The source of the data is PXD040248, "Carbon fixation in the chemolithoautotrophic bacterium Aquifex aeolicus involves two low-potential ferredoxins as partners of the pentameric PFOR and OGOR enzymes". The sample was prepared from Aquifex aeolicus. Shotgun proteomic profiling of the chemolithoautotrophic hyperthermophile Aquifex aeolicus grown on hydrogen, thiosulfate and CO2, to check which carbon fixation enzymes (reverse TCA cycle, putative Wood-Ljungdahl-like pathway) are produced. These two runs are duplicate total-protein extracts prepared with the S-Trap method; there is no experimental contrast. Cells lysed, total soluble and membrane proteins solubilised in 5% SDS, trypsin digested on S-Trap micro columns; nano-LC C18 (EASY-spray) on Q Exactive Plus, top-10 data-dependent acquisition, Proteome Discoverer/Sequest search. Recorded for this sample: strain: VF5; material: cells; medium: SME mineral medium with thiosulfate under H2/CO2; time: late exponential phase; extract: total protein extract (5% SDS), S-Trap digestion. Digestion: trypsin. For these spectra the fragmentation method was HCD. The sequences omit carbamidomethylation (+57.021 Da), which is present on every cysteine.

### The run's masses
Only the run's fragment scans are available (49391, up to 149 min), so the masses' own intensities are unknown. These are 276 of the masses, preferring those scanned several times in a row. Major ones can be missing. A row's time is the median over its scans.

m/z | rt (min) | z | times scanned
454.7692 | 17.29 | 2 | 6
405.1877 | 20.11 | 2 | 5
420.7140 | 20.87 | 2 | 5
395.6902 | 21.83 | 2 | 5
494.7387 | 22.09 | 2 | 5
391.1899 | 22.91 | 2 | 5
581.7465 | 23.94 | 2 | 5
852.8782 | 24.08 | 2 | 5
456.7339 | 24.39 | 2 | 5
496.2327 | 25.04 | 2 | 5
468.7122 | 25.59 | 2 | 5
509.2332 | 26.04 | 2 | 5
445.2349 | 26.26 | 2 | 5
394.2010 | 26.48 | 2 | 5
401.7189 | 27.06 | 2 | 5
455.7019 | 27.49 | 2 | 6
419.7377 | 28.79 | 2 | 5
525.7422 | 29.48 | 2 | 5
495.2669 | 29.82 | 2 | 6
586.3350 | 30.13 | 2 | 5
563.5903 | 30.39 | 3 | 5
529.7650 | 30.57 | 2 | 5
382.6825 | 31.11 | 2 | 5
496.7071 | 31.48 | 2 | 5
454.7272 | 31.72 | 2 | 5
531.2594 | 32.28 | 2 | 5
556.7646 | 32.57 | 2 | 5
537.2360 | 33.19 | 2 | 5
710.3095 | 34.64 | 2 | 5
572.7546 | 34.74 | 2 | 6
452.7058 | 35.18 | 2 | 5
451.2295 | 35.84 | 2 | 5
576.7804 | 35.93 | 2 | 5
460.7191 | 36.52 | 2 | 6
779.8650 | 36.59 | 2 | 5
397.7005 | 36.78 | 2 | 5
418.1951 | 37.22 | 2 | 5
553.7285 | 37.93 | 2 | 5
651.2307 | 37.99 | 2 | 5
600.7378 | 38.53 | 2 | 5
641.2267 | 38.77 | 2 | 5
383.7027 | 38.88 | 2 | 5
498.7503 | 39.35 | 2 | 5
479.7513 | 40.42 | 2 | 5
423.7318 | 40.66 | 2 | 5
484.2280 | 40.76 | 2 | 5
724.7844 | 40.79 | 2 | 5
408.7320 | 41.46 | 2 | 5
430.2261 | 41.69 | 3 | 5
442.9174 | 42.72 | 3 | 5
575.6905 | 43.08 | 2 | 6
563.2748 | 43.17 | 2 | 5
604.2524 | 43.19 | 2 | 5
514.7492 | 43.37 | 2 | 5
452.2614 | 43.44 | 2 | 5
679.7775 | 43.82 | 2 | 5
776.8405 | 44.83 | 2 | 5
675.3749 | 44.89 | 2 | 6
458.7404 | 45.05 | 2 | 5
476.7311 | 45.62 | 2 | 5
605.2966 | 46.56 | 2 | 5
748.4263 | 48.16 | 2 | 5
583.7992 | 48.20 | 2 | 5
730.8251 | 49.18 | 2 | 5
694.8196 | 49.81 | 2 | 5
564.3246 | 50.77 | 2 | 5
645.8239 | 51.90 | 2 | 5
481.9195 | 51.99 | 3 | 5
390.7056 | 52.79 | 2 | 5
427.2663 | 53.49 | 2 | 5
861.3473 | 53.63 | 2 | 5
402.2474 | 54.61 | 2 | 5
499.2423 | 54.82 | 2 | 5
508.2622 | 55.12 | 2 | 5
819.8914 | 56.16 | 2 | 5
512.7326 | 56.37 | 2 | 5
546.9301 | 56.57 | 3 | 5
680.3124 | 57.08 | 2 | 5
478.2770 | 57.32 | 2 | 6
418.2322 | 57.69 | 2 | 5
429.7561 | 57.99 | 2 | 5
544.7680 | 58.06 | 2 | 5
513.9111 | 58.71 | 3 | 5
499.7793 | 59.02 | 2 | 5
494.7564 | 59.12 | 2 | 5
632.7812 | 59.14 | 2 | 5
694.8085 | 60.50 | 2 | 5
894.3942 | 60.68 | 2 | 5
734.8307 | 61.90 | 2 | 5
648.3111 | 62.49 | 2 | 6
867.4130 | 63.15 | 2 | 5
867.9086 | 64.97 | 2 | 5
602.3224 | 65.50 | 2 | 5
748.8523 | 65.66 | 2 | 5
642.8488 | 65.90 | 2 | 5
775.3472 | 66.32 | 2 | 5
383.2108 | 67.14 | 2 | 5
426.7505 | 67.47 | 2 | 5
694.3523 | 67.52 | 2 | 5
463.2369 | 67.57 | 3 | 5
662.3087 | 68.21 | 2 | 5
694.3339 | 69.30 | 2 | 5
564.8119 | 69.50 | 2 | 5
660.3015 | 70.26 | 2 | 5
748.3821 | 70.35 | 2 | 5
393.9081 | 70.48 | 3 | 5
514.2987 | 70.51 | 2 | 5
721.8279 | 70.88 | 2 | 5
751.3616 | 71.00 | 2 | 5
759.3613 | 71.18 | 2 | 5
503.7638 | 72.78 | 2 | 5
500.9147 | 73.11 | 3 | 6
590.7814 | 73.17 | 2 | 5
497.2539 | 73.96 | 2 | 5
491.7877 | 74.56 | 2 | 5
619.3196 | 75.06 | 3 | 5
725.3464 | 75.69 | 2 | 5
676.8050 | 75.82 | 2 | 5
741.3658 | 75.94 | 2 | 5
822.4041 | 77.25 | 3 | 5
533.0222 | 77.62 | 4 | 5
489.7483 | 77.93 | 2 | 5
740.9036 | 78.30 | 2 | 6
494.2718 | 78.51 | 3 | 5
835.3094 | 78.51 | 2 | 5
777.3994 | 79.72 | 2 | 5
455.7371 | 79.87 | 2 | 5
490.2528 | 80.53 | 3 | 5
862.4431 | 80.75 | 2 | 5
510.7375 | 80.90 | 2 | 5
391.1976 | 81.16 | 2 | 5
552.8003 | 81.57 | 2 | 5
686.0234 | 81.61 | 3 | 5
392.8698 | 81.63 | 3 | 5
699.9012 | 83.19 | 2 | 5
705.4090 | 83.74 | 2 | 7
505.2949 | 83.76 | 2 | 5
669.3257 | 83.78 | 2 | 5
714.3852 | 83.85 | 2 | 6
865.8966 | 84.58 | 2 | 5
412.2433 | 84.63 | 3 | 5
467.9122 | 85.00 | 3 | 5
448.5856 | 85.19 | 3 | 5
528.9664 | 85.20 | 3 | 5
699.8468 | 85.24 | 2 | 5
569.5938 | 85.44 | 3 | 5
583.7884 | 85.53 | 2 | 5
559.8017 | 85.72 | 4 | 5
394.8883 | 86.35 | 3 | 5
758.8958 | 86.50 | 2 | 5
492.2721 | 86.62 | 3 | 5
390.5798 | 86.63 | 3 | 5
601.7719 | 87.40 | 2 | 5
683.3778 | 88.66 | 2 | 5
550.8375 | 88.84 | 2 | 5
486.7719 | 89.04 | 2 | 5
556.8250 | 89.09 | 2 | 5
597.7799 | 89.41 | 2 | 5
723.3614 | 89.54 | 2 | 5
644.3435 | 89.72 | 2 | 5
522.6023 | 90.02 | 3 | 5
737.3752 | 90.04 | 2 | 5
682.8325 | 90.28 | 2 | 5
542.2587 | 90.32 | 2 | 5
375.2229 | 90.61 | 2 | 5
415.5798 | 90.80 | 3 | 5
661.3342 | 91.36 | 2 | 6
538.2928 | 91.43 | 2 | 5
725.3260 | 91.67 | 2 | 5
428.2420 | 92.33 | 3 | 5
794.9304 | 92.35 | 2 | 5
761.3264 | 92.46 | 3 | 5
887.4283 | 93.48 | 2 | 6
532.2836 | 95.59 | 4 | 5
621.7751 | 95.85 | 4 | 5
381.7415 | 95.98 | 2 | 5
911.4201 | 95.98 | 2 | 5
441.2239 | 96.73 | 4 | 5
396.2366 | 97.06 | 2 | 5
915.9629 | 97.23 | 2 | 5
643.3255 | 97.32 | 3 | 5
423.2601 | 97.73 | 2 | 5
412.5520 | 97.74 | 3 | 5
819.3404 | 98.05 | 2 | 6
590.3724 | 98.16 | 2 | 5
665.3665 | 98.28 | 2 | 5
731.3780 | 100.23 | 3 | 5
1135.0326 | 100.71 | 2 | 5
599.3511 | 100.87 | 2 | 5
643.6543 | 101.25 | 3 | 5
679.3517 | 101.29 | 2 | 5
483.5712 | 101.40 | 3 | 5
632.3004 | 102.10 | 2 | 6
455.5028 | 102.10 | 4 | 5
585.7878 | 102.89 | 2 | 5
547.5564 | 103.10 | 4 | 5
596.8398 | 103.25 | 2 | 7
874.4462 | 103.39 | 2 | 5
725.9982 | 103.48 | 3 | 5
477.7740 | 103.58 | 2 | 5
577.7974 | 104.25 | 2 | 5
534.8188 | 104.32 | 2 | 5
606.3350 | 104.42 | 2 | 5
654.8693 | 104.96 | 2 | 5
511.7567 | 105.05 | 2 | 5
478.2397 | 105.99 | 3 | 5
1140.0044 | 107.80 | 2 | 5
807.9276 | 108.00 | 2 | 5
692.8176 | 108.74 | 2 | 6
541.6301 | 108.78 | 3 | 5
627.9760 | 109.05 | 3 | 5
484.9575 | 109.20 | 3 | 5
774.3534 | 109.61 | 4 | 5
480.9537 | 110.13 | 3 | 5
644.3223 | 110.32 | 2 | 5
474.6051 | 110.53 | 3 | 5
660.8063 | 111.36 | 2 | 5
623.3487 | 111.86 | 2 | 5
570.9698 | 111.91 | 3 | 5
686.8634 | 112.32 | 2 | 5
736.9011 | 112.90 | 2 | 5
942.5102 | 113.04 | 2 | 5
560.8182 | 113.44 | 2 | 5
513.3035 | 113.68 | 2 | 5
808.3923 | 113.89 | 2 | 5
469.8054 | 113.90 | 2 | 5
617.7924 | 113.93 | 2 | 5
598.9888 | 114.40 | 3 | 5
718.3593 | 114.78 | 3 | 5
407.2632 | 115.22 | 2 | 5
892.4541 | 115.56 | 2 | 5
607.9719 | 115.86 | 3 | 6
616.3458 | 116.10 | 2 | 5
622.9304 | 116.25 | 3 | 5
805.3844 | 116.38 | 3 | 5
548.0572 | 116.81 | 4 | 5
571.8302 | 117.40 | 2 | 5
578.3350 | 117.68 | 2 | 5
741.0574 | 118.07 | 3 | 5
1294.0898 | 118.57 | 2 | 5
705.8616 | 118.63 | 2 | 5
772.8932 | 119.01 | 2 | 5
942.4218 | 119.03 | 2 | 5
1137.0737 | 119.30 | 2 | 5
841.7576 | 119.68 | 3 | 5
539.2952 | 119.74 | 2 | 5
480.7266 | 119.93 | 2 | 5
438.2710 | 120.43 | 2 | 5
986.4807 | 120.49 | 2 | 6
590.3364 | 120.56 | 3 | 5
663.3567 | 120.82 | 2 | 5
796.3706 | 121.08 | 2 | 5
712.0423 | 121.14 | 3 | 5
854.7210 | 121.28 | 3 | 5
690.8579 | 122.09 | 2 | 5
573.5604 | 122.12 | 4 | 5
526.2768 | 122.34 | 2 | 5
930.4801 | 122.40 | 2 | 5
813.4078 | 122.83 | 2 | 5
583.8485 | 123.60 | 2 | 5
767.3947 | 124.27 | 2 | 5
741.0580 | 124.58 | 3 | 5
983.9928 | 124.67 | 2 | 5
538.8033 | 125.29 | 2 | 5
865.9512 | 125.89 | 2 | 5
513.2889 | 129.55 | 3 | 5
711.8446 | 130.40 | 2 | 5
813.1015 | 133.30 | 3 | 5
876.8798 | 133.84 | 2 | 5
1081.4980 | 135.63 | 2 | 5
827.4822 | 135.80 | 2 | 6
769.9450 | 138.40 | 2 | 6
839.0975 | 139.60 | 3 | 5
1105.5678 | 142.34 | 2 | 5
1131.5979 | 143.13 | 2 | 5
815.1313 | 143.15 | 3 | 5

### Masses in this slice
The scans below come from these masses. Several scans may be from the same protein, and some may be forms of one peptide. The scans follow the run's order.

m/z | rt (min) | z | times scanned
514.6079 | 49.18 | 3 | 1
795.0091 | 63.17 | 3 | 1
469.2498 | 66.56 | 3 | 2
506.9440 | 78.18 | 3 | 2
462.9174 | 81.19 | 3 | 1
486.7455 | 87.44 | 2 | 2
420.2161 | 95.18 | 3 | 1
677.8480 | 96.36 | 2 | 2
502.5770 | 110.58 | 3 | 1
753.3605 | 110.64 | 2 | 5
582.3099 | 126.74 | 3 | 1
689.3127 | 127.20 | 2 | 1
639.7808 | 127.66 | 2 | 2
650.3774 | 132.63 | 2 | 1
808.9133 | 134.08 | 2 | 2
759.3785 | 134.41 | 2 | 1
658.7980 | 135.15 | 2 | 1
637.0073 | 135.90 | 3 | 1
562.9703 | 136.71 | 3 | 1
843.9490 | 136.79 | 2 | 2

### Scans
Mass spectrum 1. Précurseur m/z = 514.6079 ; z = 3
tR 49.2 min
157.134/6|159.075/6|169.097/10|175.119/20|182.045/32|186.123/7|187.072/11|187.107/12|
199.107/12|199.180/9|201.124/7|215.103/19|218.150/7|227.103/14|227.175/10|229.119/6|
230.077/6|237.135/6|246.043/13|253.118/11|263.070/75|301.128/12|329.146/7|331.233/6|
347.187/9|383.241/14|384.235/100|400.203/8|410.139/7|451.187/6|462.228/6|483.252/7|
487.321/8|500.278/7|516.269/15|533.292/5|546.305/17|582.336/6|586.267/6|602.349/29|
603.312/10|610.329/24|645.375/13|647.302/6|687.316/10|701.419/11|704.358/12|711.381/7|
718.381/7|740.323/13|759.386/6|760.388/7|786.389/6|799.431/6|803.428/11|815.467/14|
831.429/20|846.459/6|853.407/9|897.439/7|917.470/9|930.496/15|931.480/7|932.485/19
Identified fragments:
b6-H2O²⁺: 347.187
y3: 383.241
b3: 384.235
y4: 546.305
a5: 582.336
b5: 610.329
y5: 645.375
b6: 711.381
y7: 831.429
b8: 897.439
y8: 932.485
ID: RINPETGEVYHVK
Confidence in the match: 99%
Source protein: Adenylate kinase (adk, O66490)

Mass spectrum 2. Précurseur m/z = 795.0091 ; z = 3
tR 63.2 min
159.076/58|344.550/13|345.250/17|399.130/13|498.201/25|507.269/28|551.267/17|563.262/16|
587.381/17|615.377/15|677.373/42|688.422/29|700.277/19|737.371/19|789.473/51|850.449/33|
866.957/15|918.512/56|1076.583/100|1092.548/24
Identified fragments: none made
ID: no peptide assigned

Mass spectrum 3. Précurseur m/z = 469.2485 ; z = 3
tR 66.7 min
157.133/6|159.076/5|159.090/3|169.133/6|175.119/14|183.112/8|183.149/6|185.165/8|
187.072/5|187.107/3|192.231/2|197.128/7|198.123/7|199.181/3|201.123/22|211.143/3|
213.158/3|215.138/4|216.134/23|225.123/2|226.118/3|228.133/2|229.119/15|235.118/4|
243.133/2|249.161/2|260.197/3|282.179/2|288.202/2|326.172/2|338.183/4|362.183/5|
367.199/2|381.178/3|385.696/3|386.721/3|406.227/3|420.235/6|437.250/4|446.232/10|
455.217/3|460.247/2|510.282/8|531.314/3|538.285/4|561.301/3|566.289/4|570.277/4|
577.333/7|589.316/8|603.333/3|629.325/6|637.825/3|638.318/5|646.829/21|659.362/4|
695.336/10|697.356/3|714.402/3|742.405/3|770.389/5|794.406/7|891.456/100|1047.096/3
Identified fragments:
int AS: 159.076
int PV-CO: 169.133
y1: 175.119
int DA: 187.072
int PV: 197.128
int SK-H2O: 198.123
a2: 201.123
int SK: 216.134
b2: 229.119
int PVE: 326.172
y2: 338.183
y3: 437.250
y7²⁺: 446.232
int PVEE: 455.217
y8²⁺: 510.282
y4: 566.289
y10²⁺: 589.316
y11-H2O²⁺: 637.825
y11-NH3²⁺: 638.318
y11²⁺: 646.829
y5: 695.336
y6: 794.406
y7: 891.456
ID: IDASKPVEEVYR
Confidence in the match: 99%
Source protein: Adenylate kinase (adk, O66490)

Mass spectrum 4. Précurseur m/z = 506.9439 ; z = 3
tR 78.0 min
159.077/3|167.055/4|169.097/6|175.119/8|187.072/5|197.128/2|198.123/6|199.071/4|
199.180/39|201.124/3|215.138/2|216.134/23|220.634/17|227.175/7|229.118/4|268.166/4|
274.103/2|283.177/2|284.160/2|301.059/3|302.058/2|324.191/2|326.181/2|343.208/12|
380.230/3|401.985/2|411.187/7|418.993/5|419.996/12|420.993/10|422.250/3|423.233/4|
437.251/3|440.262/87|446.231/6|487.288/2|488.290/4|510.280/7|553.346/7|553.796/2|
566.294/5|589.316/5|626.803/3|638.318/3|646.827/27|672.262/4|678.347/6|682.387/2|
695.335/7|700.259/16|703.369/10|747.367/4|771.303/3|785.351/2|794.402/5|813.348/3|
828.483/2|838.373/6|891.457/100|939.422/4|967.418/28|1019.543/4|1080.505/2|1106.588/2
Compared with scan 3, this peptide measures about 113.09 Da heavier. Recurring here: scan 3's y4, y5, y6, y7, y7²⁺, y8²⁺, y10²⁺ and y11²⁺.
Identified fragments:
int AS: 159.077
y1: 175.119
int DA: 187.072
int PV: 197.128
int SK-H2O: 198.123
a2: 199.180
int ID-CO: 201.124
int SK: 216.134
b2: 227.175
int ID: 229.118
int DAS: 274.103
b3-H2O: 324.191
y3: 437.251
y7²⁺: 446.231
y8²⁺: 510.280
y9²⁺: 553.796
y4: 566.294
y10²⁺: 589.316
y11-NH3²⁺: 638.318
y11²⁺: 646.827
y5: 695.335
y12²⁺: 703.369
y6: 794.402
y7: 891.457
y8: 1019.543
y9: 1106.588
ID: IIDASKPVEEVYR
Confidence in the match: 99%
Source protein: Adenylate kinase (adk, O66490)
Another precursor seems to contribute: APVPPTDCEIPPAR, 3+, precursor 507.26. Ions: b2 169.097, b3 268.166, y3 343.208, y4 440.262, y5 553.346, b7 678.347, y6 682.387, b8 838.373, b9 967.418, b10 1080.505

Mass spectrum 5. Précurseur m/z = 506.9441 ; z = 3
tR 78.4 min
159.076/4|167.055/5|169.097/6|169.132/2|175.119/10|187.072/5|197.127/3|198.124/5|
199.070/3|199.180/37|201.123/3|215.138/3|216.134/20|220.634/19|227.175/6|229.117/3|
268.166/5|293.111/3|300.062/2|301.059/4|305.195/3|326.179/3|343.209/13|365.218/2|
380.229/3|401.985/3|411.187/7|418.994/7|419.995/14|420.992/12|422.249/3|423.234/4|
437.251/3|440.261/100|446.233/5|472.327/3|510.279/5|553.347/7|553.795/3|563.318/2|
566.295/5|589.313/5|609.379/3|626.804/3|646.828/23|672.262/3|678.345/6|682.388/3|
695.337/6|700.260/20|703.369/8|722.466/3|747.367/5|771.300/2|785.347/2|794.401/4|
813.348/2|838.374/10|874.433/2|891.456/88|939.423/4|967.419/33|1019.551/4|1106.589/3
Same precursor as scan 4 and at about the same time. The peaks in common include that scan's y7²⁺, y8, y8²⁺, y9, y9²⁺, y10²⁺, y11²⁺ and y12²⁺.
Identified fragments:
y1: 175.119
a2: 199.180
b2: 227.175
y3: 437.251
y7²⁺: 446.233
y8²⁺: 510.279
y9²⁺: 553.795
y4: 566.295
y10²⁺: 589.313
y11²⁺: 646.828
y5: 695.337
y12²⁺: 703.369
y6: 794.401
y7-NH3: 874.433
y7: 891.456
y8: 1019.551
y9: 1106.589
ID: IIDASKPVEEVYR
Confidence in the match: 99%
Source protein: Adenylate kinase (adk, O66490)
Another precursor seems to contribute: APVPPTDCEIPPAR, 3+, precursor 507.26. Ions: b2 169.097, b3 268.166, y3 343.209, b4 365.218, y4 440.261, y5 553.347, b6 563.318, b7 678.345, y6 682.388, b8 838.374, b9 967.419

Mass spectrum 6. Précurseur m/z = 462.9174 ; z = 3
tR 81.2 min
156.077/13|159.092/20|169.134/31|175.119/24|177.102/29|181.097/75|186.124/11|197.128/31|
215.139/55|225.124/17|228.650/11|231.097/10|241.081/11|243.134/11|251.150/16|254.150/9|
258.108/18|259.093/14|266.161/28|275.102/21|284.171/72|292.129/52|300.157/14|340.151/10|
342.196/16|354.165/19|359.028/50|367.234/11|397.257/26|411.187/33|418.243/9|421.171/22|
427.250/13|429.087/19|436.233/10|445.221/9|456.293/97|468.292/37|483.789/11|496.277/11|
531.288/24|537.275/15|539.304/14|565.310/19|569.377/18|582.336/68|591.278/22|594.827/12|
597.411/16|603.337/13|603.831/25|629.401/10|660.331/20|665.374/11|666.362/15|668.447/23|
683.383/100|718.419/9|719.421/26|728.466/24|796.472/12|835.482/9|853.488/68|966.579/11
Identified fragments:
int LT-H2O: 197.128
int LT: 215.139
int EL-H2O: 225.124
int EL: 243.134
int LH: 251.150
int QE: 258.108
y2-H2O: 266.161
b2-NH3: 275.102
y2: 284.171
b2: 292.129
int ELG: 300.157
y6²⁺: 342.196
y3: 397.257
y8-H2O²⁺: 418.243
b3: 421.171
y8²⁺: 427.250
int NALH: 436.233
y4: 468.292
y9²⁺: 483.789
y10-H2O²⁺: 539.304
y5-NH3: 565.310
y5: 582.336
b5: 591.278
y11-H2O²⁺: 603.337
y11-NH3²⁺: 603.831
y6-H2O: 665.374
y6-NH3: 666.362
y6: 683.383
y7: 796.472
y8-H2O: 835.482
y8: 853.488
y9: 966.579
ID: YQELGLTNALHK
Confidence in the match: 99%
Source protein: sulfiredoxin (aq_324, O66661)

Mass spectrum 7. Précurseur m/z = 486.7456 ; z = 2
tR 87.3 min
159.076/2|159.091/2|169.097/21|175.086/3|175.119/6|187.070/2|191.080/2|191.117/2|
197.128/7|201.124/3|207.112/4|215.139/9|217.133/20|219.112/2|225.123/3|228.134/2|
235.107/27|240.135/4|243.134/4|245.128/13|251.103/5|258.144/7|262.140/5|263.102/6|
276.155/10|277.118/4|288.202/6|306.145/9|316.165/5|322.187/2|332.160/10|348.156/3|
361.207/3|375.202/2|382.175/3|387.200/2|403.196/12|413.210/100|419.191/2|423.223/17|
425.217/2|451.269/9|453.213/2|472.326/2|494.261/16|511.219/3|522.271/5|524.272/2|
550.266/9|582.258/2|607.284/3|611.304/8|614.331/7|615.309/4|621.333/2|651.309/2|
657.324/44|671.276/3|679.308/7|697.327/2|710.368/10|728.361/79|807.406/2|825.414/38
Identified fragments:
int PA: 169.097
int AF-CO: 191.117
int AY-CO: 207.112
a2: 217.133
int AF: 219.112
int AY: 235.107
b2: 245.128
y2-H2O: 258.144
y2: 276.155
int FE: 277.118
int AYA: 306.145
b3: 316.165
int PAY: 332.160
int AFE: 348.156
int YAF: 382.175
int PAYA: 403.196
y7²⁺: 413.210
y3: 423.223
int AYAF: 453.213
y4: 494.261
int YAFE: 511.219
a5: 522.271
b5: 550.266
y5: 657.324
int PAYAFE: 679.308
y6: 728.361
y7-H2O: 807.406
y7: 825.414
ID: FPAYAFEK
Confidence in the match: 99%
Source protein: sulfiredoxin (aq_324, O66661)

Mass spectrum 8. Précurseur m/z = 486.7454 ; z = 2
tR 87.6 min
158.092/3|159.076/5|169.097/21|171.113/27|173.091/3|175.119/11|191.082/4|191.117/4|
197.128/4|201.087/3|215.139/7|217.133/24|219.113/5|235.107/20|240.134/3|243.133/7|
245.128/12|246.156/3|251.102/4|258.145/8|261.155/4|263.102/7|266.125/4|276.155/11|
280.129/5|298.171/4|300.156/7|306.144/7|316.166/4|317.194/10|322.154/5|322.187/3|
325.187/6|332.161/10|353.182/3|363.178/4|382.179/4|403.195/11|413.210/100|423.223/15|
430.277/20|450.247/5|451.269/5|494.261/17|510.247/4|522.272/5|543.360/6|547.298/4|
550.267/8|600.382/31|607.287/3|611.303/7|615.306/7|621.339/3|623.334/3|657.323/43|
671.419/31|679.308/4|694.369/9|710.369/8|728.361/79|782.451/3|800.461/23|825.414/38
Same precursor as scan 7 and at about the same time. The peaks in common include scan 7's b5, y2, y3, y4, y5, y6, y7 and y7²⁺.
Identified fragments:
int PA: 169.097
int AF-CO: 191.117
a2: 217.133
int AF: 219.113
int AY: 235.107
b2: 245.128
y2-H2O: 258.145
y2: 276.155
int AYA: 306.144
b3: 316.166
int PAY: 332.161
int YAF: 382.179
int PAYA: 403.195
y7²⁺: 413.210
y3: 423.223
y4: 494.261
a5: 522.272
b5: 550.267
y5: 657.323
int PAYAFE: 679.308
y6: 728.361
y7: 825.414
ID: FPAYAFEK
Confidence in the match: 99%
Source protein: sulfiredoxin (aq_324, O66661)

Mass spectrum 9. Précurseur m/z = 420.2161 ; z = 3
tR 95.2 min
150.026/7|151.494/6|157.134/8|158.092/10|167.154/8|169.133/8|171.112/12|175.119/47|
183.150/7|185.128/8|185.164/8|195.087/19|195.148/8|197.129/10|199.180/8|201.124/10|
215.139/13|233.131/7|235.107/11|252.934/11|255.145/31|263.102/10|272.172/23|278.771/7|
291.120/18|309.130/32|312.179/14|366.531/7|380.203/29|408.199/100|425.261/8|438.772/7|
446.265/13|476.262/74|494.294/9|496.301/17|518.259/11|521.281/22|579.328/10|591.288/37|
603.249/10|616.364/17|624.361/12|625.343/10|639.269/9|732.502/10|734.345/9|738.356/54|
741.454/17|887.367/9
Identified fragments:
y1-NH3: 158.092
y1: 175.119
b2: 195.087
int FD-CO: 235.107
y2-NH3: 255.145
int FD: 263.102
y2: 272.172
b3-H2O: 291.120
b3: 309.130
a4: 380.203
b4: 408.199
y4: 476.262
b5: 521.281
y5: 591.288
y6: 738.356
ID: HGNVIFDGFPR
Confidence in the match: 99%
Source protein: Adenylate kinase (adk, O66490)

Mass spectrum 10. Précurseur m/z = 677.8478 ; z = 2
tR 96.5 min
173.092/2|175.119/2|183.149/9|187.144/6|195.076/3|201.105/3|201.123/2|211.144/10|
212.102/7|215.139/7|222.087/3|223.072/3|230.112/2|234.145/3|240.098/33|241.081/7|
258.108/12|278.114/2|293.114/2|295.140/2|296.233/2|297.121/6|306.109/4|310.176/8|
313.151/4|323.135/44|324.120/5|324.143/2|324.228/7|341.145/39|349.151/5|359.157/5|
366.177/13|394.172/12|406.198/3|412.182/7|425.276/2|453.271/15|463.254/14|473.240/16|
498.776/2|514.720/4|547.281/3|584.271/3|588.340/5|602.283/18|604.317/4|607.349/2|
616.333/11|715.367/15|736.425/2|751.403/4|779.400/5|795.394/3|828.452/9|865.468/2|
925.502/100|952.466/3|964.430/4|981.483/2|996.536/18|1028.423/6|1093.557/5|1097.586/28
Identified fragments:
int TA: 173.092
int PL-CO: 183.149
int PL: 211.144
a2: 230.112
b2-H2O: 240.098
b2-NH3: 241.081
b2: 258.108
int EY: 293.114
y2: 310.176
int PLI: 324.228
b3-H2O: 341.145
b3: 359.157
int IEY: 406.198
b4-H2O: 412.182
int PLIE: 453.271
y7²⁺: 463.254
y3: 473.240
y8²⁺: 498.776
y4-H2O: 584.271
y4: 602.283
y10-H2O²⁺: 604.317
int PLIEY: 616.333
y5: 715.367
int PLIEYY: 779.400
y6: 828.452
y7: 925.502
y8: 996.536
y9: 1097.586
ID: EQTAPLIEYYK
Confidence in the match: 99%
Source protein: Adenylate kinase (adk, O66490)

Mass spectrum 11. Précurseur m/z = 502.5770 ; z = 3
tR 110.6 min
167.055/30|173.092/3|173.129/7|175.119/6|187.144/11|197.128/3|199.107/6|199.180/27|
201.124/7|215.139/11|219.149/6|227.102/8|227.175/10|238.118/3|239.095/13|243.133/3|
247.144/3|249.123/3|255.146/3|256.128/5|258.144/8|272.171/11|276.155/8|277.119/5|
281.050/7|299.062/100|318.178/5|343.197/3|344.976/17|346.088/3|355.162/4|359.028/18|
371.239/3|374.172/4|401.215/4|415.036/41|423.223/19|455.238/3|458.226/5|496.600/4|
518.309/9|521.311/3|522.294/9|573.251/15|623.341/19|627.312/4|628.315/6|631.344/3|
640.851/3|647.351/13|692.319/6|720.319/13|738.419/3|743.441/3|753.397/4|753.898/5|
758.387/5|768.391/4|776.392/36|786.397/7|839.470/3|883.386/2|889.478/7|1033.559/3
Identified fragments:
y2-H2O: 258.144
y2: 276.155
b3: 343.197
y3: 423.223
b4: 458.226
y4: 522.294
b5: 573.251
y5: 623.341
b6: 720.319
y6-H2O: 768.391
y6: 786.397
b7: 883.386
ID: KVDDDFYTVFEK
Confidence in the match: 99%
Source protein: sulfiredoxin (aq_324, O66661)

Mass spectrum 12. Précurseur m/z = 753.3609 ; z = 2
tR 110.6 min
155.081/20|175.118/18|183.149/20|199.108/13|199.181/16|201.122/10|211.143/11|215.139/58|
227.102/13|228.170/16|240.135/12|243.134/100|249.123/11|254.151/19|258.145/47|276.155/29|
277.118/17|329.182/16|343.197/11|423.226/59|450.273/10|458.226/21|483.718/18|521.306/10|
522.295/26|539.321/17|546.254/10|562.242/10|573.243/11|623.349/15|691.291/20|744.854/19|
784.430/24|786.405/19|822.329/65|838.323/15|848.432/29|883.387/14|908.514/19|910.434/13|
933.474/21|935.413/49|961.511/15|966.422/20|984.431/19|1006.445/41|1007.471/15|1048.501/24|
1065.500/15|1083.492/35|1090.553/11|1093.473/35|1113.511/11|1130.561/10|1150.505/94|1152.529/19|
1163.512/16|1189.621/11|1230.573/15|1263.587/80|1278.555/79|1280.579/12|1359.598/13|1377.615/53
The same neutral mass as scan 11, at another charge and at about the same time. Shared peaks include that scan's b4, b5, b7, y2, y3, y4, y5 and y6.
Identified fragments:
b2-NH3: 211.143
b2: 228.170
y2-H2O: 258.145
y2: 276.155
b3: 343.197
y3: 423.226
b4: 458.226
b8-H2O²⁺: 483.718
y4: 522.295
b5: 573.243
y5: 623.349
precursor-NH3²⁺: 744.854
y6: 786.405
b7: 883.387
y7: 933.474
b8-H2O: 966.422
b8: 984.431
y8: 1048.501
b9-H2O: 1065.500
b9: 1083.492
y9: 1163.512
b10: 1230.573
y10: 1278.555
b11: 1359.598
y11: 1377.615
ID: KVDDDFYTVFEK
Confidence in the match: 99%
Source protein: sulfiredoxin (aq_324, O66661)
Another precursor seems to contribute: IELGSAIMEEEER, 2+, precursor 753.36. Ions: y1 175.118, b2 243.134, y5 691.291, y6 822.329, y7 935.413, y10 1150.505, y11 1263.587

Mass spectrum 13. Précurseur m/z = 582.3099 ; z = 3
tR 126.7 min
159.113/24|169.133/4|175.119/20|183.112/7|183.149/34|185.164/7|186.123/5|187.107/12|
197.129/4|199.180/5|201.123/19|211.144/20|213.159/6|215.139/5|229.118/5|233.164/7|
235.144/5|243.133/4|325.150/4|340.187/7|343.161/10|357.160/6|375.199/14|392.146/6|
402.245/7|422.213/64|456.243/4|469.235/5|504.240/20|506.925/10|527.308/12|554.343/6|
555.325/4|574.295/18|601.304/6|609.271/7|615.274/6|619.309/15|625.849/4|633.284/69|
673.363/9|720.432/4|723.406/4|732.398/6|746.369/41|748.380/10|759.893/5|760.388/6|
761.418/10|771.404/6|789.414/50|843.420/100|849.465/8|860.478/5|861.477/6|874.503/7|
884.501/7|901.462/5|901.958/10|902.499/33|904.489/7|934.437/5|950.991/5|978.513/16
Identified fragments:
y1: 175.119
b2-NH3: 211.144
int LE-CO: 215.139
int LE: 243.133
int PLE: 340.187
y3: 375.199
int DEF: 392.146
y7²⁺: 422.213
y4: 504.240
b5-H2O: 601.304
y5-H2O: 615.274
b5: 619.309
y5: 633.284
b6: 732.398
y6: 746.369
a7: 761.418
b7-H2O: 771.404
b7: 789.414
y7: 843.420
a8: 874.503
b8: 902.499
ID: KVDEFLGLPLEEAER
Confidence in the match: 99%
Source protein: sulfiredoxin (aq_324, O66661)

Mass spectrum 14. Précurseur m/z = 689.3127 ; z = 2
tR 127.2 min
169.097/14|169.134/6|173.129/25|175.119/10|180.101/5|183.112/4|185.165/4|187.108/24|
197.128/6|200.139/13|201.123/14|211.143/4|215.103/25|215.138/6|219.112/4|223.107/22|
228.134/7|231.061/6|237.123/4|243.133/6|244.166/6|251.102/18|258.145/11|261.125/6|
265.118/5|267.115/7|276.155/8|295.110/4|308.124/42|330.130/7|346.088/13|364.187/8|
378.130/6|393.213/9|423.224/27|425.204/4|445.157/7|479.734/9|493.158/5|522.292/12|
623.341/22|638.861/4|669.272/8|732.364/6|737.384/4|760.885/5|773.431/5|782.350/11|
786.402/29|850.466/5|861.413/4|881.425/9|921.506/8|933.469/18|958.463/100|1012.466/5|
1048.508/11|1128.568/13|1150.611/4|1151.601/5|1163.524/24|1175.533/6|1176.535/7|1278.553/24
Relative to scan 12, this peptide measures about 128.10 Da lighter. The peaks in common include that scan's y3, y4, y5, y6, y7, y8, y9 and y10. Shifted by that mass: scan 12's b3 to 215.103 (b2 here), b4 to 330.130 (b3 here), b5 to 445.157 (b4 here).
Identified fragments:
a2: 187.108
b2: 215.103
y2-H2O: 258.145
y2: 276.155
b3: 330.130
int DDD: 346.088
int DDF: 378.130
y3: 423.224
b4: 445.157
int DDDF: 493.158
y4: 522.292
y5: 623.341
y6: 786.402
y7: 933.469
y8: 1048.508
y9: 1163.524
y10: 1278.553
ID: VDDDFYTVFEK
Confidence in the match: 99%
Source protein: sulfiredoxin (aq_324, O66661)
Another precursor seems to contribute: SIYMVLEDYDK, 2+, precursor 688.32. Ions: b2 201.123, b3 364.187, y3 425.204, y5 669.272, y7 881.425, y8 1012.466, y9 1175.533

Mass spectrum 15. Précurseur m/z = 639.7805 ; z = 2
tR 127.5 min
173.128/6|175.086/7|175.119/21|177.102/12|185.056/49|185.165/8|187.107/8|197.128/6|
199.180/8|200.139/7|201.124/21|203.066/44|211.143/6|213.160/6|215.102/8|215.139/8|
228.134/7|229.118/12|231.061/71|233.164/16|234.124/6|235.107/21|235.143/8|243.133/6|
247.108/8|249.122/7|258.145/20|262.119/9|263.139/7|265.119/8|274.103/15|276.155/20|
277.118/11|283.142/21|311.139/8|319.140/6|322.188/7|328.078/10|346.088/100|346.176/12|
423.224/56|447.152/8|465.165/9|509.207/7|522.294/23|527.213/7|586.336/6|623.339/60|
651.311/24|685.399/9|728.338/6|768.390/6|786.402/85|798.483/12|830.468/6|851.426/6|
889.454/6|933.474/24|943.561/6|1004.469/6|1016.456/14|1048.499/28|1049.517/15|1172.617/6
Against scan 14, this peptide measures about 99.06 Da lighter. The peaks in common include that scan's y2, y3, y4, y5, y6, y7 and y8. Shifted by that mass: that scan's b3 to 231.061 (b2 here), b4 to 346.088 (b3 here).
Identified fragments:
int TV-CO: 173.128
int TV: 201.124
a2: 203.066
b2: 231.061
int YT-H2O: 247.108
int FE-CO: 249.122
y2-H2O: 258.145
int YT: 265.119
y2: 276.155
int FE: 277.118
int FY-CO: 283.142
int FY: 311.139
b3-H2O: 328.078
b3: 346.088
y3: 423.224
y4: 522.294
int DFYT: 527.213
y5: 623.339
y6-H2O: 768.390
y6: 786.402
y7: 933.474
y8: 1048.499
ID: DDDFYTVFEK
Confidence in the match: 99%
Source protein: sulfiredoxin (aq_324, O66661)

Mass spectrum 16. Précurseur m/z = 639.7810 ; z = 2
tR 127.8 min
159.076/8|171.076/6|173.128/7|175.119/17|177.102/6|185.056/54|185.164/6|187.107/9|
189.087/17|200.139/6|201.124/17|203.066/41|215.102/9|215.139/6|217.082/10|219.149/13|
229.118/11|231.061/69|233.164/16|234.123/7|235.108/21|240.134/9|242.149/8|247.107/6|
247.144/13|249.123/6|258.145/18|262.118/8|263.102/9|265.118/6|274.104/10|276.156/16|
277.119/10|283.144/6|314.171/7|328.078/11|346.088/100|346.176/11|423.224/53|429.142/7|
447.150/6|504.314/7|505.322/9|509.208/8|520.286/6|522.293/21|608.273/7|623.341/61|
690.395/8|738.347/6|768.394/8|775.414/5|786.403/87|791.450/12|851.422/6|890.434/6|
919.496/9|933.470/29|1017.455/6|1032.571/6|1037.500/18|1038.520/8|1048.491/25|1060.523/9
Same precursor as scan 15 and at about the same time. The peaks in common include that scan's b3, y2, y3, y4, y5, y6, y7 and y8.
Identified fragments:
int TV-CO: 173.128
int TV: 201.124
a2: 203.066
int VF-CO: 219.149
b2: 231.061
int DF-CO: 235.108
int YT-H2O: 247.107
int VF: 247.144
int FE-CO: 249.123
y2-H2O: 258.145
int DF: 263.102
int YT: 265.118
y2: 276.156
int FE: 277.119
b3-H2O: 328.078
b3: 346.088
y3: 423.224
y4: 522.293
y5: 623.341
y6-H2O: 768.394
y6: 786.403
y7: 933.470
y8: 1048.491
ID: DDDFYTVFEK
Confidence in the match: 99%
Source protein: sulfiredoxin (aq_324, O66661)

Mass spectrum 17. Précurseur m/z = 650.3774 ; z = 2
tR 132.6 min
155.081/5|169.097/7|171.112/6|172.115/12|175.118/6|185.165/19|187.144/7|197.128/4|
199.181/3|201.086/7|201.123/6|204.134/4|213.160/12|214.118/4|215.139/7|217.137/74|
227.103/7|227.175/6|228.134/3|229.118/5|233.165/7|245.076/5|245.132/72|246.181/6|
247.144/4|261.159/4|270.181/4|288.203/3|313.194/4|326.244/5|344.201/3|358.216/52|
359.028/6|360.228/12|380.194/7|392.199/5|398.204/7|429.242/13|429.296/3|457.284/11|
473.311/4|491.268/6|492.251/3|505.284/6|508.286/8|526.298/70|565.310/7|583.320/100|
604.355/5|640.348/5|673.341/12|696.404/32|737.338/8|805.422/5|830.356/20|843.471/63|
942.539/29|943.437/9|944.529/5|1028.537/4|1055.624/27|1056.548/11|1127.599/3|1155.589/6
Identified fragments:
int GP: 155.081
int LG: 171.112
int LV-CO: 185.165
int IL-CO: 199.181
y2: 204.134
int LV: 213.160
a2: 217.137
int IL: 227.175
int FL-CO: 233.165
b2: 245.132
int VF: 247.144
int FL: 261.159
int ILV: 326.244
b3: 358.216
int LVF: 360.228
int PPGAG: 380.194
y5: 429.242
b4: 457.284
int ILVF: 473.311
y6: 526.298
y7: 583.320
b5: 604.355
y8: 696.404
y9: 843.471
y10: 942.539
y11: 1055.624
ID: MILVFLGPPGAGK
Confidence in the match: 99%
Source protein: Adenylate kinase (adk, O66490)

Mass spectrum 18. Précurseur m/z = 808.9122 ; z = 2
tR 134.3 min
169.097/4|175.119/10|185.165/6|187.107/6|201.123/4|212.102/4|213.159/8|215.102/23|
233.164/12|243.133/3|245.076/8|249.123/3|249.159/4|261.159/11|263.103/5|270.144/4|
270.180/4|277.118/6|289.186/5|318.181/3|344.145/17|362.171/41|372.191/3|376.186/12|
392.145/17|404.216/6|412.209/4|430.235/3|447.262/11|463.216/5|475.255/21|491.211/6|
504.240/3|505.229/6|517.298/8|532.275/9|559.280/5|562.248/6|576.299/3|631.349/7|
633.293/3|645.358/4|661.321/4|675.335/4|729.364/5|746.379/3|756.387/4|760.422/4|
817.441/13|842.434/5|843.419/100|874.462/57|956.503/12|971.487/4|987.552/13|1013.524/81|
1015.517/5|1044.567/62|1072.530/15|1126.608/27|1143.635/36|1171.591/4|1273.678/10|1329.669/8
Relative to scan 13, the neutral mass is about 128.10 Da lighter. Recurring here: scan 13's y1, y4 and y7. Shifted by that mass: scan 13's b5 to 491.211 (b4 here), b7 to 661.321 (b6 here).
Identified fragments:
y1: 175.119
a2: 187.107
b2: 215.102
int FLG: 318.181
b3: 344.145
int DEF: 392.145
a4: 463.216
b4: 491.211
y4: 504.240
int DEFL: 505.229
b6: 661.321
b7-H2O: 756.387
y7: 843.419
y8: 956.503
y9: 1013.524
y10: 1126.608
y11: 1273.678
ID: VDEFLGLPLEEAER
Confidence in the match: 99%
Source protein: sulfiredoxin (aq_324, O66661)
Another precursor seems to contribute: VDFIVGIGGGSVLDAAK, 2+, precursor 809.45. Ions: y3 289.186, b3 362.171, y4 404.216, b4 475.255, y5 517.298, y8 760.422, y9 817.441, y10 874.462, y11 987.552, y12 1044.567, y13 1143.635

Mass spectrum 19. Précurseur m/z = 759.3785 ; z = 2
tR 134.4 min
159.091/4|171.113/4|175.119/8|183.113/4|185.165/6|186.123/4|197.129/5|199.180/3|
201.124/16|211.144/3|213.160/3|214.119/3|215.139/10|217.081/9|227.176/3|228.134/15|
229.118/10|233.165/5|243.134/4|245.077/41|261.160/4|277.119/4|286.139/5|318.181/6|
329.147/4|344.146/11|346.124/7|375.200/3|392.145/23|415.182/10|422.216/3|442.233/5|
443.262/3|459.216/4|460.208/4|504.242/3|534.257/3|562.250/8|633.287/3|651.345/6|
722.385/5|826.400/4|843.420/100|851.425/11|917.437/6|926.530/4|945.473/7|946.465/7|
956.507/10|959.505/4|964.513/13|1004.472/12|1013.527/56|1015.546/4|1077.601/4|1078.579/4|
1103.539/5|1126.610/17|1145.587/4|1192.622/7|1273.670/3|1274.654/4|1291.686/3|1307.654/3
Compared with scan 18, this peptide measures about 99.07 Da lighter. Shared peaks include scan 18's y1, y4, y7, y8, y9, y10 and y11. Moved by the same mass: that scan's b3 to 245.077 (b2 here), b4 to 392.145 (b3 here), b6 to 562.250 (b5 here).
Identified fragments:
int LG: 171.113
y1: 175.119
int LP: 211.144
int LE-CO: 215.139
a2: 217.081
int FL-CO: 233.165
int LE: 243.134
b2: 245.077
int FL: 261.160
int EF: 277.119
int FLG: 318.181
y3: 375.200
b3: 392.145
y7²⁺: 422.216
y4: 504.242
a5: 534.257
b5: 562.250
y5: 633.287
y7-NH3: 826.400
y7: 843.420
y8: 956.507
y9: 1013.527
y10: 1126.610
y11: 1273.670
ID: DEFLGLPLEEAER
Confidence in the match: 99%
Source protein: sulfiredoxin (aq_324, O66661)

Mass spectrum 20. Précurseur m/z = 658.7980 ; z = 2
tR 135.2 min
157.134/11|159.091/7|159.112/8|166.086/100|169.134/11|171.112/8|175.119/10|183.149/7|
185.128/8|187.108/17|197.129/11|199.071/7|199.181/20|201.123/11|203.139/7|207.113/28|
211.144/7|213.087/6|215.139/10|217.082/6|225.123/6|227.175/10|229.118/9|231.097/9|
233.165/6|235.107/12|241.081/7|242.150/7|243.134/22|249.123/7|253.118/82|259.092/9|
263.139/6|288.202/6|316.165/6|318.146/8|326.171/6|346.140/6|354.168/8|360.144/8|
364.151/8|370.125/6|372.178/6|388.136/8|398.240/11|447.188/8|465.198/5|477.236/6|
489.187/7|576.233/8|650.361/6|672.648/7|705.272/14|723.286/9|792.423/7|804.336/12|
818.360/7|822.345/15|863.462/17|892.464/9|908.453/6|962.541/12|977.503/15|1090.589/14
Identified fragments:
a2: 159.112
y1: 166.086
b2: 187.108
y2-H2O: 235.107
y2: 253.118
b3-H2O: 316.165
int EEL-H2O: 354.168
y3-H2O: 364.151
int EEE-H2O: 370.125
int EEL: 372.178
int EEE: 388.136
int SFTE: 465.198
y4-H2O: 477.236
int TEEE: 489.187
b7-H2O: 804.336
b7: 822.345
ID: VSFTEEELESF
Confidence in the match: 90%
Source protein: sulfiredoxin (aq_324, O66661)

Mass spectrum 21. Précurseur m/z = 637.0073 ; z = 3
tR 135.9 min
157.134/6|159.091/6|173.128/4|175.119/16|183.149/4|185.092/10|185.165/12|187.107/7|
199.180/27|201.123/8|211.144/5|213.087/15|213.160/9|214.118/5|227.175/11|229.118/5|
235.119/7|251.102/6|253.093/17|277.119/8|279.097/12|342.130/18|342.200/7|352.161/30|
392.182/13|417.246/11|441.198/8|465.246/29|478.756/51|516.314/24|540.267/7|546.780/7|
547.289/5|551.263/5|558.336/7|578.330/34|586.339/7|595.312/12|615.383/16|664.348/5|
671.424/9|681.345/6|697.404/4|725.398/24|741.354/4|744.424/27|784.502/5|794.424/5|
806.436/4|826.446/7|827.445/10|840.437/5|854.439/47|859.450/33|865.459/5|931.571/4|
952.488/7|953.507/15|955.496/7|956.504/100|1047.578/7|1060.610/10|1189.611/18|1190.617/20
Identified fragments:
y1: 175.119
int PD-CO: 185.092
int VL-CO: 185.165
int LL-CO: 199.180
int EV-CO: 201.123
int PD: 213.087
int VL: 213.160
int LL: 227.175
int EV: 229.118
b2: 253.093
int FE: 277.119
int PDE: 342.130
int VIE: 342.200
b3: 352.161
y3: 417.246
int EVPD: 441.198
b4: 465.246
y8²⁺: 478.756
y4: 516.314
int PDEVV: 540.267
b5: 578.330
y5: 615.383
a6: 697.404
b6: 725.398
y6: 744.424
b14-H2O²⁺: 794.424
a7: 826.446
b7: 854.439
y7: 859.450
b8: 953.507
y8: 956.504
ID: DHVLLFEVPDEVVIER
Confidence in the match: 99%
Source protein: Adenylate kinase (adk, O66490)

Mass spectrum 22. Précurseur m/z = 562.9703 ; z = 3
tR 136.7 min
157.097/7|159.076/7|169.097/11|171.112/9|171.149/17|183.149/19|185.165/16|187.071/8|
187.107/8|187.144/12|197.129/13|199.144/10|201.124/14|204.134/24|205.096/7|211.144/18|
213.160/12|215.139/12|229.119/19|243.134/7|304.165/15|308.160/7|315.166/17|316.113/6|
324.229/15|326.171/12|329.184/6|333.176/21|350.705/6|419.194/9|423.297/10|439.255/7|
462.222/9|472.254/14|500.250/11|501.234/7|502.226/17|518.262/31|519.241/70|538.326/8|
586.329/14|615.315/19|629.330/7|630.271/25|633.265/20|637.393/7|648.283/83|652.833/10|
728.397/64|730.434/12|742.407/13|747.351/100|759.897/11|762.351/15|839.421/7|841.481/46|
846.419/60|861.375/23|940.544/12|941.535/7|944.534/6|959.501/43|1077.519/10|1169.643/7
Identified fragments:
b2: 157.097
int EG-CO: 159.076
int VV-CO: 171.149
int PI-CO: 183.149
int LV-CO: 185.165
int EG: 187.071
y2-NH3: 187.107
int VV: 199.144
int VE-CO: 201.124
y2: 204.134
int GF: 205.096
int PI: 211.144
int LV: 213.160
int VE: 229.119
b3: 304.165
y3-H2O: 315.166
int EGE: 316.113
int PIL: 324.229
int DPI: 326.171
y3: 333.176
int GFVD: 419.194
int PILV: 423.297
int DPIL: 439.255
y4: 462.222
b5-H2O: 500.250
y5-H2O: 501.234
b5: 518.262
y5: 519.241
b6: 615.315
y6-H2O: 630.271
y6: 648.283
b7: 728.397
y7: 747.351
b8: 841.481
y8: 846.419
b9: 940.544
y9: 959.501
y11: 1169.643
ID: VGFVDPILVVEGEEGK
Confidence in the match: 99%
Source protein: sulfiredoxin (aq_324, O66661)

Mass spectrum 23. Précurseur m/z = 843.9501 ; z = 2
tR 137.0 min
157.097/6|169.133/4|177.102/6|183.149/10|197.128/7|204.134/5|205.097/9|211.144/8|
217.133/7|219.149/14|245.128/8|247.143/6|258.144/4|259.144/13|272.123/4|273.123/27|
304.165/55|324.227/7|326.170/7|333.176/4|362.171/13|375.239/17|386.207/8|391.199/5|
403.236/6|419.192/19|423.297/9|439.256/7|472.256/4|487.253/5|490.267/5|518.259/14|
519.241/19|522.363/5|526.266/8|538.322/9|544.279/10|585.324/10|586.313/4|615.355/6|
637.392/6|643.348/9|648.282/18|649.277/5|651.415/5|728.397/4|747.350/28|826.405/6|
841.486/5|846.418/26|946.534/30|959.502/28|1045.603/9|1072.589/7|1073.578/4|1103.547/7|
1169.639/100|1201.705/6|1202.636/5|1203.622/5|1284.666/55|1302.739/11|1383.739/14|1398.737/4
The same neutral mass as scan 22, in a different charge state and at about the same time. Shared peaks include scan 22's y2, y3, y5, y6, y7, y8, y9 and y11.
Identified fragments:
b2: 157.097
int GF-CO: 177.102
int PI-CO: 183.149
y2: 204.134
int GF: 205.097
int PI: 211.144
int FV-CO: 219.149
int FV: 247.143
b3: 304.165
int PIL: 324.227
int DPI: 326.170
y3: 333.176
int FVD: 362.171
a4: 375.239
b4: 403.236
int GFVD: 419.192
int PILV: 423.297
int DPIL: 439.256
a5: 490.267
b5: 518.259
y5: 519.241
int PILVV: 522.363
y11²⁺: 585.324
y6: 648.282
b7: 728.397
y7: 747.350
b8: 841.486
y8: 846.418
y9: 959.502
y10: 1072.589
y11: 1169.639
y12: 1284.666
y13: 1383.739
ID: VGFVDPILVVEGEEGK
Confidence in the match: 99%
Source protein: sulfiredoxin (aq_324, O66661)

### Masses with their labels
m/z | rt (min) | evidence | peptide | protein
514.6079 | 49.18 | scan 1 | RINPETGEVYHVK | adk
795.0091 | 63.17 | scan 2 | unassigned | -
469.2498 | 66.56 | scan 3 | IDASKPVEEVYR | adk
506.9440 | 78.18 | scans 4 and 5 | IIDASKPVEEVYR | adk
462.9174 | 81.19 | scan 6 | YQELGLTNALHK | sulfiredoxin (O66661)
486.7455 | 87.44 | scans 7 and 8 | FPAYAFEK | sulfiredoxin (O66661)
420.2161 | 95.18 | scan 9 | HGNVIFDGFPR | adk
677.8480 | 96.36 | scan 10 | EQTAPLIEYYK | adk
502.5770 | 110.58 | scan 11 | KVDDDFYTVFEK | sulfiredoxin (O66661)
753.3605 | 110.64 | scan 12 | KVDDDFYTVFEK | sulfiredoxin (O66661)
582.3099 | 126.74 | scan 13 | KVDEFLGLPLEEAER | sulfiredoxin (O66661)
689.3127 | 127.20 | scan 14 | VDDDFYTVFEK | sulfiredoxin (O66661)
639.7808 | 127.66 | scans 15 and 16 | DDDFYTVFEK | sulfiredoxin (O66661)
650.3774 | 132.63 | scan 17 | MILVFLGPPGAGK | adk
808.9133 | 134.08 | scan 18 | VDEFLGLPLEEAER | sulfiredoxin (O66661)
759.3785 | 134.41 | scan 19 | DEFLGLPLEEAER | sulfiredoxin (O66661)
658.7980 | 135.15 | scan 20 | VSFTEEELESF | sulfiredoxin (O66661)
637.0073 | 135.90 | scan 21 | DHVLLFEVPDEVVIER | adk
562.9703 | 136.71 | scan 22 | VGFVDPILVVEGEEGK | sulfiredoxin (O66661)
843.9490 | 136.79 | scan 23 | VGFVDPILVVEGEEGK | sulfiredoxin (O66661)

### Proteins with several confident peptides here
- Scans 1, 3, 4, 5, 9, 10, 17 and 21: 7 peptides of Adenylate kinase (adk, O66490). These scans cover residues 1-13, 75-85, 105-120, 125-137, 167-177 and 184-196 of its 206 residues.
- Scans 6, 7, 8, 11, 12, 13, 14, 15, 16, 18, 19, 20, 22 and 23: 10 peptides of sulfiredoxin (aq_324, O66661). These scans cover residues 47-62, 157-164, 168-182, 202-213, 231-242 and 250-260 of its 260 residues.